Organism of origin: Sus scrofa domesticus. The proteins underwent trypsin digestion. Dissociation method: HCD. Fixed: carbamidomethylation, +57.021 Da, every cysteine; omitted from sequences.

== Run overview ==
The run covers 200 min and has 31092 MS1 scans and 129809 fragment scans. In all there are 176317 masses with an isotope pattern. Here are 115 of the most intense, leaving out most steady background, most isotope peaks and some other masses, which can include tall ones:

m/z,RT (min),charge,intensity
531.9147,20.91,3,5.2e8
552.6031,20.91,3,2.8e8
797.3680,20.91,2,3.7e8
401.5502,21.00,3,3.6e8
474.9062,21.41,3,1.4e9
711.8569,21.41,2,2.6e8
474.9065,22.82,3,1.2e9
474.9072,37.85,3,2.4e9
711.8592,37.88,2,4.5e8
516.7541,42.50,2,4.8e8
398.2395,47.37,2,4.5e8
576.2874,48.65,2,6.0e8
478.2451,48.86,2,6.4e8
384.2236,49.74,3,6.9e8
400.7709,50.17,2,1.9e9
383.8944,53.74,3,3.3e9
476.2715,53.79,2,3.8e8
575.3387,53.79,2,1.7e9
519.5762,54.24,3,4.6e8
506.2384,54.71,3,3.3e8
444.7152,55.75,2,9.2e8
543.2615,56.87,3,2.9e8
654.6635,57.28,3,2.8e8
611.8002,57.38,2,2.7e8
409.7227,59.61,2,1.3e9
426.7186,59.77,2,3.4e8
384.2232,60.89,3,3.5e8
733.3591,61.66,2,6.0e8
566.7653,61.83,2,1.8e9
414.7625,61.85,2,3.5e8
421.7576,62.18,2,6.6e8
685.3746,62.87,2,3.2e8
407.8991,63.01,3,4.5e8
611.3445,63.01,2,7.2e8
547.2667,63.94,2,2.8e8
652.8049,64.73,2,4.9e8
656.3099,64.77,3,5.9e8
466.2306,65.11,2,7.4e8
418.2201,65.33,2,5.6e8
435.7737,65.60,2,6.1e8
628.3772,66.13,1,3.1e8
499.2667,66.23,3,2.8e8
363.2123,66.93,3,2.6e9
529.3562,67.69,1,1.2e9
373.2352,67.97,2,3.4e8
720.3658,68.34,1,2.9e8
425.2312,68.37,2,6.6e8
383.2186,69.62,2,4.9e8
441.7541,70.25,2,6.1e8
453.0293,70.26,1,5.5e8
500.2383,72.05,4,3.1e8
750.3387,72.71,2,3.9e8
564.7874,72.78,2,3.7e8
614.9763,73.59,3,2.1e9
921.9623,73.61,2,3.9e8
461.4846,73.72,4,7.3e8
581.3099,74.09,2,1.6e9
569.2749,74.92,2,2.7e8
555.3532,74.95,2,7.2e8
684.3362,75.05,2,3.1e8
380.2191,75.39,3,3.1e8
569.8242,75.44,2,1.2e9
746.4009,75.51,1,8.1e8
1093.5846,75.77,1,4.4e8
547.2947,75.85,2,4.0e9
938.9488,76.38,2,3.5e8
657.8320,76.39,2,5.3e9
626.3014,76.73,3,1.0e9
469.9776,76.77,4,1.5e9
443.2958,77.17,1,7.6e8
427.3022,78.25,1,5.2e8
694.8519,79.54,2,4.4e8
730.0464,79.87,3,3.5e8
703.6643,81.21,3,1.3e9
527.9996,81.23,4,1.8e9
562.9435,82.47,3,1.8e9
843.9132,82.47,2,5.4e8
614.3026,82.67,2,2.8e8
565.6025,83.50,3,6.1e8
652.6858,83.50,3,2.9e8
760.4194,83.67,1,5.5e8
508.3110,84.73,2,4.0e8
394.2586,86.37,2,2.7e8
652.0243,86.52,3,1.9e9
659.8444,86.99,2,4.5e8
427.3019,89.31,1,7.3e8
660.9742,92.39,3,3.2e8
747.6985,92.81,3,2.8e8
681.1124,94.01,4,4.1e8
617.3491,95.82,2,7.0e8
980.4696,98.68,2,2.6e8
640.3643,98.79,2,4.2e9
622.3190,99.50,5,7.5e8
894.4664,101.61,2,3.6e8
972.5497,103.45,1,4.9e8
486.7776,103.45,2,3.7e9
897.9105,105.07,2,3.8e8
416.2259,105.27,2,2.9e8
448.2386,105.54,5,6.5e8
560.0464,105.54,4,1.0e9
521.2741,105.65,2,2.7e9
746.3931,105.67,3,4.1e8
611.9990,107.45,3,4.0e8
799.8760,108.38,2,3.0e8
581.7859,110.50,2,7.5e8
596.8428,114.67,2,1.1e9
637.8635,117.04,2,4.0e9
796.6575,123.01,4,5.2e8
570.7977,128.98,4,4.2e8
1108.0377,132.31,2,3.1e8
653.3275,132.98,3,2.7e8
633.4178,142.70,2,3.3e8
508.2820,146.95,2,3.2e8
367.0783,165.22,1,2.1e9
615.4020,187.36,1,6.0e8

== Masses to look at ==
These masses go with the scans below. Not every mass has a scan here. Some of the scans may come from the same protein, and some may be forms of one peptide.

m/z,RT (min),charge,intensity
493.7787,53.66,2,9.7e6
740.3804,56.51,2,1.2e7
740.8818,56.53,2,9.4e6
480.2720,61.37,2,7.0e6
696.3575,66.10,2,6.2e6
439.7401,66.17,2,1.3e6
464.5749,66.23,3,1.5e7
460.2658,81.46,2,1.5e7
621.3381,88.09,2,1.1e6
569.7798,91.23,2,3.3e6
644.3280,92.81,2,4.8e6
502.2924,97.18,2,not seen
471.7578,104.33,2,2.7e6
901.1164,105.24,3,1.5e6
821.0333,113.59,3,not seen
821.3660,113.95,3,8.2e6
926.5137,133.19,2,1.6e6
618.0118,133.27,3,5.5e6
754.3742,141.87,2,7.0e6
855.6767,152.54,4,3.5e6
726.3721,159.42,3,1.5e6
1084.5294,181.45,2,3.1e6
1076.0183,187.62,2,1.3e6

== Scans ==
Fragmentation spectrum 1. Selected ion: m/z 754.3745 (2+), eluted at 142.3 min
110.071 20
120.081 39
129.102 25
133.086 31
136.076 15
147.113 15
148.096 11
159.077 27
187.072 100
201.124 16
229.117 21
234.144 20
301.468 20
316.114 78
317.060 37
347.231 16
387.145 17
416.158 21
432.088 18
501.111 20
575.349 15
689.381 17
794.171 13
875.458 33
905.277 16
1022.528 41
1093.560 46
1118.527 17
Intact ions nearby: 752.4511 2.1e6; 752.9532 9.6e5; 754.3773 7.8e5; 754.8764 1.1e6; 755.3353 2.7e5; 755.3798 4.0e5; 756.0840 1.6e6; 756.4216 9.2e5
Shortlist:
1. GEEVAFWNDLLSK 99%
Source protein: Carboxylic ester hydrolase (A0A481BZ00)
Assigned peaks: 147.113 y1, 234.144 y2, 347.231 y3, 575.349 y5, 689.381 y6, 875.458 y7, 1022.528 y8, 1093.560 y9, 187.072 b2, 316.114 b3, 129.102 y1-H2O, 159.077 a2, 201.124 int. LS, 229.117 int. EV, 416.158 int. WND, 120.081 imm(F)

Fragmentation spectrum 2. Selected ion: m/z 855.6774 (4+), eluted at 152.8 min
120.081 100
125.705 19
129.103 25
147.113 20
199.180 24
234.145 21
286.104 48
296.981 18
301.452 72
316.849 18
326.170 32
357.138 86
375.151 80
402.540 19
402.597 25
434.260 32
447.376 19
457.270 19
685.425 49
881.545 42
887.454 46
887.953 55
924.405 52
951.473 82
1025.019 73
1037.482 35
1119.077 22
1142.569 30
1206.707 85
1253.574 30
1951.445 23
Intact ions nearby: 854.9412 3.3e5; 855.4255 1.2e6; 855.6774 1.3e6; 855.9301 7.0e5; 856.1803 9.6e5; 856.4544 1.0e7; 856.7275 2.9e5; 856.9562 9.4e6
Shortlist:
1. TVIGDHGDEIFSVFGAPFLRGDAPEEEVSLSK isolated at M+1 90%
Source protein: Carboxylic ester hydrolase (A0A481BZ00)
Assigned peaks: 147.113 y1, 234.145 y2, 434.260 y4, 887.454 y16 2+, 951.473 y18 2+, 1025.019 y19 2+, 924.405 b9, 1037.482 b10, 129.103 y1-H2O, 1253.574 b12-H2O, 120.081 imm(F), 887.953 y16 2+ isotope

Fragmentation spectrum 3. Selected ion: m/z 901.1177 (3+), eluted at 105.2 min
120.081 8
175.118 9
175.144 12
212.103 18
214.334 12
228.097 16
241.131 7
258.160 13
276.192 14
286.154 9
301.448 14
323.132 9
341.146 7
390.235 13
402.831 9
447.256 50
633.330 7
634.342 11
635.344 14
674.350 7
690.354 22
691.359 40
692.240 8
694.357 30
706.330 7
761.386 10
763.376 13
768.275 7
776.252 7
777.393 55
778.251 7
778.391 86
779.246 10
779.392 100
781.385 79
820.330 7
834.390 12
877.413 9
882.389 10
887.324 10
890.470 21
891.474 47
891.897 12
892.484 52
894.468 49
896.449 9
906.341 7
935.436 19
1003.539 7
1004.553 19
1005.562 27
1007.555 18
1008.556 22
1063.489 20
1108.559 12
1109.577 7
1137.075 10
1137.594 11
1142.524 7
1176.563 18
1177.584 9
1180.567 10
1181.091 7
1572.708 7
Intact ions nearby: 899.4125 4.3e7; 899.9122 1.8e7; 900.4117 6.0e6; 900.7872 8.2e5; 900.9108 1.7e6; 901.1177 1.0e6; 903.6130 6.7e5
Shortlist:
1. NPGASGPPLRDFNSIIQTCSGNIQR isolated at M+2 85%
Source protein: Syntaxin-12 (A0A4X1U3K0)
Assigned peaks: 175.118 y1, 674.350 y6, 834.390 y7, 935.436 y8, 1063.489 y9, 1176.563 y10, 1108.559 y19 2+, 1137.075 y20 2+, 212.103 b2, 1142.524 b22 2+, 286.154 y2-NH3, 323.132 b4-NH3, 241.131 a3, 120.081 imm(F)

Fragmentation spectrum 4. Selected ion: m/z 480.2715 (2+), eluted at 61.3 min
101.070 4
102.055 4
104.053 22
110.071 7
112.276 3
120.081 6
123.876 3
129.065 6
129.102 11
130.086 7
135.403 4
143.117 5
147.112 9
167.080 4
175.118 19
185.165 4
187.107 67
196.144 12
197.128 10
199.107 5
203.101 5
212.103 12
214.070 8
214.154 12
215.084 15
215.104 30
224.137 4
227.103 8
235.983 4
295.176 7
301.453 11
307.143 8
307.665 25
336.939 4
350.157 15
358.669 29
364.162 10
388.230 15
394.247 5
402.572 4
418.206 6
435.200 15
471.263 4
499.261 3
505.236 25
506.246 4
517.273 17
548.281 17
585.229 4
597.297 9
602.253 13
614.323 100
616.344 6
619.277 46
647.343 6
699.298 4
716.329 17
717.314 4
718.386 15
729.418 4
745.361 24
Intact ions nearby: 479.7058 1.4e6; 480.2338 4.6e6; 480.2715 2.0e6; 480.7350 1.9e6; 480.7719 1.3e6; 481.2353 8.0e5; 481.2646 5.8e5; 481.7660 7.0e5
Shortlist:
1. QIAVLAGCK 99%
Source protein: Carboxylic ester hydrolase (A0A481BZ00)
Assigned peaks: 147.112 y1, 307.143 y2, 364.162 y3, 435.200 y4, 548.281 y5, 647.343 y6, 718.386 y7, 129.102 y1-H2O, 130.086 y1-NH3, 224.137 b2-H2O, 295.176 b3-H2O, 394.247 b4-H2O, 101.070 a1, 214.154 a2, 471.263 parent-H2O 2+
Probable second peptide in the scan: DVMPEVNR (2+), giving 175.118 y1, 388.230 y3, 517.273 y4, 614.323 y5, 745.361 y6

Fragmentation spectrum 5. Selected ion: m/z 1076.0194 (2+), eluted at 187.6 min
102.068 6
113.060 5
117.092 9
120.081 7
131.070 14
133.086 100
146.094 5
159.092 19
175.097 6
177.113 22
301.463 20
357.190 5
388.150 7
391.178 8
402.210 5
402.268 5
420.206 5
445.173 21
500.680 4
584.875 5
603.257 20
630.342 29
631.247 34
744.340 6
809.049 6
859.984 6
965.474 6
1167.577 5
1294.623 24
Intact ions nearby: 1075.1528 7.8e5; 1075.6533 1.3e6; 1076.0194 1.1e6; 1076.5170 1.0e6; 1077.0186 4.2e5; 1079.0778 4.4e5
Shortlist:
1. (-17.03)-QEFGWLLPTMMGFPLSEGK 90%
Source protein: Carboxylic ester hydrolase (A0A481BZ00)
Assigned peaks: 420.206 y4, 630.342 y6, 965.474 y9, 1294.623 y12, 388.150 b3, 445.173 b4, 631.247 b5, 744.340 b6, 603.257 a5, 357.190 int. GWL, 391.178 int. FGW, 120.081 imm(F), 159.092 imm(W)

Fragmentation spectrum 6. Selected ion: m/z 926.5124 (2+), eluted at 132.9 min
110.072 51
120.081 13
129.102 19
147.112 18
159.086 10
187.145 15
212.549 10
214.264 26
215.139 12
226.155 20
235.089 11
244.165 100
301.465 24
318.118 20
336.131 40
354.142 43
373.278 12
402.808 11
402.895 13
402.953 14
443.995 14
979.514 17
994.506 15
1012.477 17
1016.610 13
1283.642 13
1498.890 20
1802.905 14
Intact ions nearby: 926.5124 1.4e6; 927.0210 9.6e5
Shortlist:
1. ESHPFLTTVVDGVLLPK 90%
Source protein: Carboxylic ester hydrolase (A0A481BZ00)
Assigned peaks: 147.112 y1, 244.165 y2, 1498.890 y14, 354.142 b3, 1283.642 b12, 129.102 y1-H2O, 226.155 y2-H2O, 336.131 b3-H2O, 994.506 b9-H2O, 187.145 int. LT-CO, 215.139 int. LT, 110.072 imm(H), 120.081 imm(F)

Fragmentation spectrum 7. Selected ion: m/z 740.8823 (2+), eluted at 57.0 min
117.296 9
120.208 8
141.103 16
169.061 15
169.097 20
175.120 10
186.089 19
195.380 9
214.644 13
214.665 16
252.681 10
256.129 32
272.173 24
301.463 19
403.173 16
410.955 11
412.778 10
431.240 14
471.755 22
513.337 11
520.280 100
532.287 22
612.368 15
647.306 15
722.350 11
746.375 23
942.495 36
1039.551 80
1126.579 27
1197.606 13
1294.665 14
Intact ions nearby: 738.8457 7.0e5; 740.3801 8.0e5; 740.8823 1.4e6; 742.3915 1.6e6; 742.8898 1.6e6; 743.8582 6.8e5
Shortlist:
1. GQPASPPVVDTAQGR isolated at M+1 99%
Source protein: Carboxylic ester hydrolase (A0A481BZ00)
Assigned peaks: 175.120 y1, 431.240 y4, 532.287 y5, 647.306 y6, 746.375 y7, 942.495 y9, 471.755 y9 2+, 1039.551 y10, 520.280 y10 2+, 1126.579 y11, 1197.606 y12, 1294.665 y13, 186.089 b2, 169.061 b2-NH3, 141.103 int. PA-CO, 169.097 int. PA, 256.129 int. PAS

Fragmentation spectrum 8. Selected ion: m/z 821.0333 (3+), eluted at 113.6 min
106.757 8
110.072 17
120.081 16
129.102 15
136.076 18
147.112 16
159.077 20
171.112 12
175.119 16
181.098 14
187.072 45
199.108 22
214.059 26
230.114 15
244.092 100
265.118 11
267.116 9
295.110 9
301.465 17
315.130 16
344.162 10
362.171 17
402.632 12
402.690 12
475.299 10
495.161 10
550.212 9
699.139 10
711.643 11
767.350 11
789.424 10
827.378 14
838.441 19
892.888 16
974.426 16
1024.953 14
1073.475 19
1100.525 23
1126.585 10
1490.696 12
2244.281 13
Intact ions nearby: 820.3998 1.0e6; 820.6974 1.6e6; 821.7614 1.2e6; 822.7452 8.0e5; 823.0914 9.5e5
Shortlist:
1. DAGAPTYMYEFQYRPSFSSDK isolated at M+1 99%
Source protein: Carboxylic ester hydrolase (A0A481BZ00)
Assigned peaks: 147.112 y1, 767.350 y7, 1490.696 y12, 827.378 y13 2+, 892.888 y14 2+, 974.426 y15 2+, 1024.953 y16 2+, 1073.475 y17 2+, 187.072 b2, 244.092 b3, 315.130 b4, 129.102 y1-H2O, 159.077 a2, 171.112 int. PT-CO, 181.098 int. PT-H2O, 199.108 int. PT, 265.118 int. TY, 267.116 int. YM-CO, 295.110 int. YM, 344.162 int. PTY-H2O, 362.171 int. PTY, 120.081 imm(F), 136.076 imm(Y)

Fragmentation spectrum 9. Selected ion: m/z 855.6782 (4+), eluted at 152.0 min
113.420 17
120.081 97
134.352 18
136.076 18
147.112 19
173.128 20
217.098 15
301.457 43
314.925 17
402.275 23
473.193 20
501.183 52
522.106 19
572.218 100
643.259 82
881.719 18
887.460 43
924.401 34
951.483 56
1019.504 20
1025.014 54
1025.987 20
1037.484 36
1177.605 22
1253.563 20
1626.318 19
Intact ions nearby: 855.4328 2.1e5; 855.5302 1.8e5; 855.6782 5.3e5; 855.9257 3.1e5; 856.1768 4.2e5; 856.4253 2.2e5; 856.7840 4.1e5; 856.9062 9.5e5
Shortlist:
1. TVIGDHGDEIFSVFGAPFLRGDAPEEEVSLSK isolated at M+1 60%
Source protein: Carboxylic ester hydrolase (A0A481BZ00), if the peptide is right
Assigned peaks: 147.112 y1, 951.483 y18 2+, 1025.014 y19 2+, 924.401 b9, 1037.484 b10, 1253.563 b12-H2O, 173.128 a2, 120.081 imm(F)

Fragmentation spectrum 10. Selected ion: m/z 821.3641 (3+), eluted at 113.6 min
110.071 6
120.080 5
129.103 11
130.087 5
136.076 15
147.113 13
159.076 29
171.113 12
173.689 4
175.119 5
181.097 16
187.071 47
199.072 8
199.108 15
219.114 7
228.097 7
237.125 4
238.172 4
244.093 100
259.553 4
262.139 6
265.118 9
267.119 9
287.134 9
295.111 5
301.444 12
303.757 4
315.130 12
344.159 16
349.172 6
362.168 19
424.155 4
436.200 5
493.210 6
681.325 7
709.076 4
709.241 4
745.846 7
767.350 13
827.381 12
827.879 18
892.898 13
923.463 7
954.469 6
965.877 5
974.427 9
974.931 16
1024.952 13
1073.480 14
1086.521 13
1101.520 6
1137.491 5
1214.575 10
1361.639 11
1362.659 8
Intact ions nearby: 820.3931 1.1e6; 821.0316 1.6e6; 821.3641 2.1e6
Shortlist:
1. DAGAPTYMYEFQYRPSFSSDK isolated at M+2 99%
Source protein: Carboxylic ester hydrolase (A0A481BZ00)
Assigned peaks: 147.113 y1, 262.139 y2, 349.172 y3, 436.200 y4, 767.350 y7, 923.463 y8, 1086.521 y9, 1214.575 y10, 1361.639 y11, 681.325 y11 2+, 745.846 y12 2+, 827.381 y13 2+, 892.898 y14 2+, 974.427 y15 2+, 1024.952 y16 2+, 1073.480 y17 2+, 1137.491 y19 2+, 187.071 b2, 244.093 b3, 315.130 b4, 129.103 y1-H2O, 130.087 y1-NH3, 159.076 a2, 287.134 a4, 171.113 int. PT-CO, 181.097 int. PT-H2O, 199.108 int. PT, 237.125 int. TY-CO, 265.118 int. TY, 295.111 int. YM, 344.159 int. PTY-H2O, 362.168 int. PTY, 424.155 int. MYE, 493.210 int. PTYM, 120.080 imm(F), 136.076 imm(Y), 827.879 y13 2+ isotope, 974.931 y15 2+ isotope

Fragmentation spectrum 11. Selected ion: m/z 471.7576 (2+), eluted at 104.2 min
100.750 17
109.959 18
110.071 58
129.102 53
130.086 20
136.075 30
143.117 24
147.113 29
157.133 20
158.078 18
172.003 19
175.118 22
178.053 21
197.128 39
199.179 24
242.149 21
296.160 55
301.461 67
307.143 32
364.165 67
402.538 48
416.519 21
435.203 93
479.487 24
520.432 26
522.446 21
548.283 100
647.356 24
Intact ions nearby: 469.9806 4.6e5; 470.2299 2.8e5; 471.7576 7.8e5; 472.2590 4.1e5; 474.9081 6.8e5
Relative to scan 4, this peptide measures about 17.03 Da lighter. Shared peaks include scan 4's y1, y2, y3, y4, y5 and y6.
Shortlist:
1. (-17.03)-QIAVLAGCK 99%
Source protein: Carboxylic ester hydrolase (A0A481BZ00)
Assigned peaks: 147.113 y1, 307.143 y2, 364.165 y3, 435.203 y4, 548.283 y5, 647.356 y6, 296.160 b3, 129.102 y1-H2O, 130.086 y1-NH3, 197.128 a2, 242.149 int. LAG

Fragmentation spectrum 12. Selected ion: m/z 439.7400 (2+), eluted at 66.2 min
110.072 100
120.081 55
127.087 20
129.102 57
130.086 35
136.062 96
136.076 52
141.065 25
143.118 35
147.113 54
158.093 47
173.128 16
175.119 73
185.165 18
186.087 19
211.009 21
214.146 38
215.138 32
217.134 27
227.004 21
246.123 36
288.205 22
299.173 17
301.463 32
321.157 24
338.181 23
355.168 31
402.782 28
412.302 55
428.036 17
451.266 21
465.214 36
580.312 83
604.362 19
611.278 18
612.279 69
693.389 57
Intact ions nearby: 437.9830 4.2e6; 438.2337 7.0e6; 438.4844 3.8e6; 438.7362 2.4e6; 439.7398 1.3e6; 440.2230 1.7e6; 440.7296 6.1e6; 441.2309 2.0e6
Shortlist:
1. NALEIYR 99%
Source protein: Phosphopantothenate--cysteine ligase (PPCS, A0A4X1W858)
Assigned peaks: 175.119 y1, 338.181 y2, 451.266 y3, 580.312 y4, 693.389 y5, 186.087 b2, 299.173 b3, 321.157 y2-NH3, 158.093 a2, 136.076 imm(Y)

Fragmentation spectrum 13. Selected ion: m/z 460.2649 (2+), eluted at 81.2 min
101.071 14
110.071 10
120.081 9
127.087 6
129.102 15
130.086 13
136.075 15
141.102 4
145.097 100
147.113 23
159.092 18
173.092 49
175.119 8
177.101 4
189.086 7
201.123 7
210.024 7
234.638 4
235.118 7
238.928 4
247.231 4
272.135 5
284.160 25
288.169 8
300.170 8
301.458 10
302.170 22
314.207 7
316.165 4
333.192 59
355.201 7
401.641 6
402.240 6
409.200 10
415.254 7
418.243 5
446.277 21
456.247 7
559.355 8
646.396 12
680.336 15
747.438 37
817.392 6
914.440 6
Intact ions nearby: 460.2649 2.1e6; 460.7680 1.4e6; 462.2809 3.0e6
Shortlist:
1. TATSLLWK 99%
Source protein: Carboxylic ester hydrolase (A0A481BZ00)
Assigned peaks: 147.113 y1, 333.192 y2, 446.277 y3, 559.355 y4, 646.396 y5, 747.438 y6, 173.092 b2, 129.102 y1-H2O, 130.086 y1-NH3, 316.165 y2-NH3, 456.247 b5-H2O, 145.097 a2, 189.086 int. TS, 201.123 int. SL, 284.160 int. TSL-H2O, 300.170 int. LW, 302.170 int. TSL, 314.207 int. SLL, 415.254 int. TSLL, 159.092 imm(W)

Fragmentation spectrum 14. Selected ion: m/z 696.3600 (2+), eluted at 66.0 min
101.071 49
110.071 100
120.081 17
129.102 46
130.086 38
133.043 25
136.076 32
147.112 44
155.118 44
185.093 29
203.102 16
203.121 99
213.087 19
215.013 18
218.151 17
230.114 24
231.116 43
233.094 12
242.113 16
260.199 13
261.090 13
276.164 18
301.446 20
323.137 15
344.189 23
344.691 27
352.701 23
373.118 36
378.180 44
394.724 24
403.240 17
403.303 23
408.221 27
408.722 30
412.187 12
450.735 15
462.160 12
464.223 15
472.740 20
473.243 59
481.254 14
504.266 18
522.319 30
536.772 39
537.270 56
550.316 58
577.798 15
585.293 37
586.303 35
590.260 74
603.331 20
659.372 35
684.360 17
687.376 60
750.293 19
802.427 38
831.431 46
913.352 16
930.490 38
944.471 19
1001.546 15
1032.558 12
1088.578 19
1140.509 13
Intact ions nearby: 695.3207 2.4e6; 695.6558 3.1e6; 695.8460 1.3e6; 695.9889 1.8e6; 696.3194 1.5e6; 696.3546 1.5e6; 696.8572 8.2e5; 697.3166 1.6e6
Shortlist:
1. TTTSAVFVHCLR 99%
Source protein: Carboxylic ester hydrolase (A0A481BZ00)
Assigned peaks: 585.293 y4, 684.360 y5, 831.431 y6, 930.490 y7, 1001.546 y8, 1088.578 y9, 203.102 b2, 944.471 b9, 472.740 b9 2+, 586.303 y10-H2O 2+, 185.093 b2-H2O, 110.071 imm(H), 120.081 imm(F), 133.043 imm(C(cam))

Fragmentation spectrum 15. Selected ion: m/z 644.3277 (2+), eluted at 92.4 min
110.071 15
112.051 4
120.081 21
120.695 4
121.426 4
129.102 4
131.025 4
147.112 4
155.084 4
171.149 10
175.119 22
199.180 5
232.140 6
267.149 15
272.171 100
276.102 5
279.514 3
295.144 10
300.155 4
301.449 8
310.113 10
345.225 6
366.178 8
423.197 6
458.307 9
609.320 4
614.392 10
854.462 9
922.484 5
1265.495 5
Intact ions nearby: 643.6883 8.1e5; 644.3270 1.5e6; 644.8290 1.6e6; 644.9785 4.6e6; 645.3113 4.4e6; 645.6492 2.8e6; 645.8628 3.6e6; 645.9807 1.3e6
Shortlist:
1. FFALDLHGDPR 90%
Source protein: Carboxylic ester hydrolase (A0A481BZ00)
Assigned peaks: 175.119 y1, 272.171 y2, 922.484 y8, 295.144 b2, 366.178 b3, 267.149 a2, 300.155 int. ALD, 310.113 int. HGD, 423.197 int. DLHG, 110.071 imm(H), 120.081 imm(F)

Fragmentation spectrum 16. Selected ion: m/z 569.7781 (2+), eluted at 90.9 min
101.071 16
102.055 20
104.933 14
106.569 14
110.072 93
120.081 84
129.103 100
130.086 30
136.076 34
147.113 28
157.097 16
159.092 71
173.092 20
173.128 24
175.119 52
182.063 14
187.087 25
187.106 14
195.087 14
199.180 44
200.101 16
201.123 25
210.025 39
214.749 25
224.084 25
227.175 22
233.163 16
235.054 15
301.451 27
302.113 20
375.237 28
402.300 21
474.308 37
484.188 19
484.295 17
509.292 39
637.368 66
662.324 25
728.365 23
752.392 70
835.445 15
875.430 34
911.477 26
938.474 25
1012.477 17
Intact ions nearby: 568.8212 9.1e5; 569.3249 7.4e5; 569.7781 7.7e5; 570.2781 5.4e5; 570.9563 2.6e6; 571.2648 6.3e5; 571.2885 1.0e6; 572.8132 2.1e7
Shortlist:
1. EAWDYVTVR 99%
Source protein: Carboxypeptidase (A0A8D1DKS5)
Assigned peaks: 175.119 y1, 375.237 y3, 474.308 y4, 637.368 y5, 752.392 y6, 938.474 y7, 484.188 b4-H2O, 102.055 a1, 173.092 a2, 136.076 imm(Y), 159.092 imm(W)

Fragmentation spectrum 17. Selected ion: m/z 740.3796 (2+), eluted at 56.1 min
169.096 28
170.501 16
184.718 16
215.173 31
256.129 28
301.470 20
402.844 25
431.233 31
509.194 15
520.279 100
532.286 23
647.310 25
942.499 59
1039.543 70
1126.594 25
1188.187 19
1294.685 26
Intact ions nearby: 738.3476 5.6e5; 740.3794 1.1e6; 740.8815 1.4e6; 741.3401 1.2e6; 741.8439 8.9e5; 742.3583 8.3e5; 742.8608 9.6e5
Shortlist:
1. GQPASPPVVDTAQGR 99%
Source protein: Carboxylic ester hydrolase (A0A481BZ00)
Assigned peaks: 431.233 y4, 532.286 y5, 647.310 y6, 942.499 y9, 1039.543 y10, 520.279 y10 2+, 1126.594 y11, 1294.685 y13, 169.096 int. PA, 256.129 int. PAS

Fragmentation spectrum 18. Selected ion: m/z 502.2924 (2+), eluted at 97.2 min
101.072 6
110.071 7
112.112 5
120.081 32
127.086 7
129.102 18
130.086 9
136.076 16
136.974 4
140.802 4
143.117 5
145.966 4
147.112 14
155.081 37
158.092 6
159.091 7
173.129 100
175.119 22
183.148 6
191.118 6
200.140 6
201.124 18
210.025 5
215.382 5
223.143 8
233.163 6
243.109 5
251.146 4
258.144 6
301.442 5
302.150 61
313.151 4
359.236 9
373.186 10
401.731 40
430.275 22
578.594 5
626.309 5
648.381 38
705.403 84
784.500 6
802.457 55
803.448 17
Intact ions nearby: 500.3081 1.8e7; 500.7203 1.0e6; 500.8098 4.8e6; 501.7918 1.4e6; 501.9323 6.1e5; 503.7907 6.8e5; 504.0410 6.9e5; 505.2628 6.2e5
Shortlist:
1. SLPGFAAALR isolated at M+1 99%
Source protein: Phosphopantothenate--cysteine ligase (PPCS, A0A4X1W858)
Assigned peaks: 175.119 y1, 359.236 y3, 430.275 y4, 648.381 y6, 705.403 y7, 802.457 y8, 401.731 y8 2+, 201.124 b2, 158.092 y1-NH3, 173.129 a2, 127.086 int. PG-CO, 155.081 int. PG, 302.150 int. PGF, 373.186 int. PGFA, 120.081 imm(F)

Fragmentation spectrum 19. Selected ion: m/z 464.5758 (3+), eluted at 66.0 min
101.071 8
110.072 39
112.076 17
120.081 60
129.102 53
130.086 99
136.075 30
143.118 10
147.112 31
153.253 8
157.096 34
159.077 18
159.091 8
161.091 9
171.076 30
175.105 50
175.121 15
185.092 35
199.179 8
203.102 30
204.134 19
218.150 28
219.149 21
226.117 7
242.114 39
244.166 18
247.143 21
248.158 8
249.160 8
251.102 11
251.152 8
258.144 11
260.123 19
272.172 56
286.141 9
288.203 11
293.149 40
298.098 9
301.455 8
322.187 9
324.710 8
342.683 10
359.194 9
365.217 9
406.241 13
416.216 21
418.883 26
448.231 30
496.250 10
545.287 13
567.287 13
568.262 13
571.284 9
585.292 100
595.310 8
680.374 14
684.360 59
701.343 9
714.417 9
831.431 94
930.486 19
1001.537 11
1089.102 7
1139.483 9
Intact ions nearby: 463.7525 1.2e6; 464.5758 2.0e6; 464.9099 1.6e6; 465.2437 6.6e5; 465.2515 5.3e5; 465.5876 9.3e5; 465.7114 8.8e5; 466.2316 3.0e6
Same neutral mass as scan 14, in a different charge state and at about the same time. Shared peaks include that scan's b2, y4, y5, y6, y7 and y8.
Shortlist:
1. TTTSAVFVHCLR 99%
Source protein: Carboxylic ester hydrolase (A0A481BZ00)
Assigned peaks: 175.121 y1, 288.203 y2, 448.231 y3, 585.292 y4, 293.149 y4 2+, 684.360 y5, 342.683 y5 2+, 831.431 y6, 416.216 y6 2+, 930.486 y7, 1001.537 y8, 595.310 y10 2+, 203.102 b2, 568.262 y4-NH3, 185.092 b2-H2O, 286.141 b3-H2O, 175.105 a2, 159.077 int. SA, 219.149 int. VF-CO, 242.114 int. TSA-H2O, 247.143 int. VF, 258.144 int. SAV, 260.123 int. TSA, 298.098 int. HC, 359.194 int. TSAV, 110.072 imm(H), 120.081 imm(F)

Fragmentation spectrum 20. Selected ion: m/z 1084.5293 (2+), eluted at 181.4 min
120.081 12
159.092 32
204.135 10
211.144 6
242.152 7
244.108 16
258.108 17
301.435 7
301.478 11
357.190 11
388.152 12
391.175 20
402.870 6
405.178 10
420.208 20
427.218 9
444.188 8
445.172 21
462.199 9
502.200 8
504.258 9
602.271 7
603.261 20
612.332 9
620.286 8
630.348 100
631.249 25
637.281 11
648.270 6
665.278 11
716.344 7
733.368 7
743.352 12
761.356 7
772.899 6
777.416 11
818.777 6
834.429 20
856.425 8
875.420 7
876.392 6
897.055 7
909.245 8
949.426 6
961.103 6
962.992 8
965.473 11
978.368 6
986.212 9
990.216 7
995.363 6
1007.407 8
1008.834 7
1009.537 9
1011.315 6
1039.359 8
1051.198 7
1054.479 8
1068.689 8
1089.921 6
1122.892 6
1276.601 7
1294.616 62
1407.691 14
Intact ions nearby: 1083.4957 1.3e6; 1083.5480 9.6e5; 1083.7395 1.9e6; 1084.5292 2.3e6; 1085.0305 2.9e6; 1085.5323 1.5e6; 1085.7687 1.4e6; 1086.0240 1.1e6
Against scan 5, the neutral mass is about 17.02 Da heavier. Shared peaks include scan 5's y4, y6, y9 and y12. Moved by the same mass: scan 5's b3 to 405.178, b4 to 462.199, b5 to 648.270, b6 to 761.356.
Shortlist:
1. QEFGWLLPTMMGFPLSEGK 99%
Source protein: Carboxylic ester hydrolase (A0A481BZ00)
Assigned peaks: 204.135 y2, 420.208 y4, 630.348 y6, 777.416 y7, 834.429 y8, 965.473 y9, 1294.616 y12, 1407.691 y13, 258.108 b2, 405.178 b3, 462.199 b4, 648.270 b5, 761.356 b6, 612.332 y6-H2O, 1276.601 y12-H2O, 388.152 b3-NH3, 444.188 b4-H2O, 445.172 b4-NH3, 631.249 b5-NH3, 743.352 b6-H2O, 856.425 b7-H2O, 620.286 a5, 733.368 a6, 211.144 int. LP, 244.108 int. GW, 357.190 int. GWL, 391.175 int. FGW, 427.218 int. PLSE, 504.258 int. FGWL, 665.278 int. PTMMGF, 120.081 imm(F), 159.092 imm(W)

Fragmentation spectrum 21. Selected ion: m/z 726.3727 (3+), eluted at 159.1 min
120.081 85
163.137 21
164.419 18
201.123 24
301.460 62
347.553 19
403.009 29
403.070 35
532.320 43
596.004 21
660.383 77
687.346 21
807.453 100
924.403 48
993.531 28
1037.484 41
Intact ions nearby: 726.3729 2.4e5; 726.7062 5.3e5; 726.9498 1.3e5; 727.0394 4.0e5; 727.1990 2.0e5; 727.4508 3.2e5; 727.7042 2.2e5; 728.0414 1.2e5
Shortlist:
1. TVIGDHGDEIFSVFGAPFLR 90%
Source protein: Carboxylic ester hydrolase (A0A481BZ00)
Assigned peaks: 532.320 y4, 660.383 y6, 807.453 y7, 201.123 b2, 924.403 b9, 1037.484 b10, 120.081 imm(F)

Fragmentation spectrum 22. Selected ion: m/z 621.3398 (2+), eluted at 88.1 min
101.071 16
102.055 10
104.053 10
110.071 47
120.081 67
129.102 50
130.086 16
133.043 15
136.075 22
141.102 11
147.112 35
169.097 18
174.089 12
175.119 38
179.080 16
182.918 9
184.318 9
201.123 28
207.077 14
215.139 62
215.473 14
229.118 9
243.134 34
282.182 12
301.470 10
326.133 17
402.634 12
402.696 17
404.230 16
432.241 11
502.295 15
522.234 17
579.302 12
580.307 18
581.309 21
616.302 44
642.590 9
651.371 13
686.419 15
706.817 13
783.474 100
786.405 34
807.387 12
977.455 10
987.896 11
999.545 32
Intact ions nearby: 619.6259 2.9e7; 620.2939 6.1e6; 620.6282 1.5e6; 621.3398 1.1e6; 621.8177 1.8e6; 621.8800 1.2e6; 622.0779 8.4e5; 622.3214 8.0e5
Shortlist:
1. LETDPAIVIDR 99%
Source protein: Phosphopantothenate--cysteine ligase (PPCS, A0A4X1W858)
Assigned peaks: 175.119 y1, 502.295 y4, 686.419 y6, 783.474 y7, 999.545 y9, 243.134 b2, 215.139 a2, 282.182 int. PAI, 102.055 imm(E)

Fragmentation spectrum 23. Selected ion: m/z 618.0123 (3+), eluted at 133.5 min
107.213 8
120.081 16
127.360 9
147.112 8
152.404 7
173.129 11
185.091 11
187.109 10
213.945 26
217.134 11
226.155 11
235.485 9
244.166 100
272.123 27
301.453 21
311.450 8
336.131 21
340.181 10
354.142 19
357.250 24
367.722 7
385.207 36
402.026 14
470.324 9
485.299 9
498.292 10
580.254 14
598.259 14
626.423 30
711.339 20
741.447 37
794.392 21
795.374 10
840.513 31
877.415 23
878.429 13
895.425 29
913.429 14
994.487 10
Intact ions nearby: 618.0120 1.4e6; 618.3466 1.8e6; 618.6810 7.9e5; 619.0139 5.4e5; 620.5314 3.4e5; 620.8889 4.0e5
The same neutral mass as scan 6, in a different charge state. Recurring here: scan 6's b3, y1 and y2.
Shortlist:
1. ESHPFLTTVVDGVLLPK 99%
Source protein: Carboxylic ester hydrolase (A0A481BZ00)
Assigned peaks: 147.112 y1, 244.166 y2, 357.250 y3, 626.423 y6, 741.447 y7, 840.513 y8, 354.142 b3, 598.259 b5, 711.339 b6, 913.429 b8, 226.155 y2-H2O, 336.131 b3-H2O, 580.254 b5-H2O, 794.392 b7-H2O, 895.425 b8-H2O, 994.487 b9-H2O, 272.123 int. VDG, 385.207 int. DGVL, 120.081 imm(F)

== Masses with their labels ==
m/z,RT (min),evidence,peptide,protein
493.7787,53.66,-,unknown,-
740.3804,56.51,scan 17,GQPASPPVVDTAQGR,Carboxylic ester hydrolase (A0A481BZ00)
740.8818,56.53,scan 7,GQPASPPVVDTAQGR isolated at M+1,Carboxylic ester hydrolase (A0A481BZ00)
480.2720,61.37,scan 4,QIAVLAGCK,Carboxylic ester hydrolase (A0A481BZ00)
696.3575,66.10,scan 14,TTTSAVFVHCLR,Carboxylic ester hydrolase (A0A481BZ00)
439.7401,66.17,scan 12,NALEIYR,PPCS
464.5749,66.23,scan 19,TTTSAVFVHCLR,Carboxylic ester hydrolase (A0A481BZ00)
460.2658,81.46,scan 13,TATSLLWK,Carboxylic ester hydrolase (A0A481BZ00)
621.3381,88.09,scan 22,LETDPAIVIDR,PPCS
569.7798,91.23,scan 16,EAWDYVTVR,Carboxypeptidase (A0A8D1DKS5)
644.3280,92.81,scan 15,FFALDLHGDPR,Carboxylic ester hydrolase (A0A481BZ00)
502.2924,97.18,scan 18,SLPGFAAALR isolated at M+1,PPCS
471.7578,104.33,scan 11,(-17.03)-QIAVLAGCK,Carboxylic ester hydrolase (A0A481BZ00)
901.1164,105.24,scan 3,NPGASGPPLRDFNSIIQTCSGNIQR isolated at M+2,Syntaxin-12 (A0A4X1U3K0)
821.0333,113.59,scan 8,DAGAPTYMYEFQYRPSFSSDK isolated at M+1,Carboxylic ester hydrolase (A0A481BZ00)
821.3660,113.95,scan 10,DAGAPTYMYEFQYRPSFSSDK isolated at M+2,Carboxylic ester hydrolase (A0A481BZ00)
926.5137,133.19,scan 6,ESHPFLTTVVDGVLLPK,Carboxylic ester hydrolase (A0A481BZ00)
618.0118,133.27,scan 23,ESHPFLTTVVDGVLLPK,Carboxylic ester hydrolase (A0A481BZ00)
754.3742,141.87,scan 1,GEEVAFWNDLLSK,Carboxylic ester hydrolase (A0A481BZ00)
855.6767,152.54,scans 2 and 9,TVIGDHGDEIFSVFGAPFLRGDAPEEEVSLSK isolated at M+1,Carboxylic ester hydrolase (A0A481BZ00)
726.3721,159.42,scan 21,TVIGDHGDEIFSVFGAPFLR,Carboxylic ester hydrolase (A0A481BZ00)
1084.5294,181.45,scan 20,QEFGWLLPTMMGFPLSEGK,Carboxylic ester hydrolase (A0A481BZ00)
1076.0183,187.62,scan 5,(-17.03)-QEFGWLLPTMMGFPLSEGK,Carboxylic ester hydrolase (A0A481BZ00)

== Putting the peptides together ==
- Scans 1, 2, 4, 5, 6, 7, 8, 10, 11, 13, 14, 15, 17, 19, 20, 21 and 23: 11 peptides of Carboxylic ester hydrolase (A0A481BZ00). These scans cover residues 19-33, 267-287, 303-330, 353-371, 376-383, 438-458, 462-493 and 540-552 of its 566 residues. Scan 9 may belong here too.
- Scans 12, 18 and 22: 3 peptides of Phosphopantothenate--cysteine ligase (PPCS, A0A4X1W858). These scans cover residues 124-133, 232-242 and 245-251 of its 311 residues.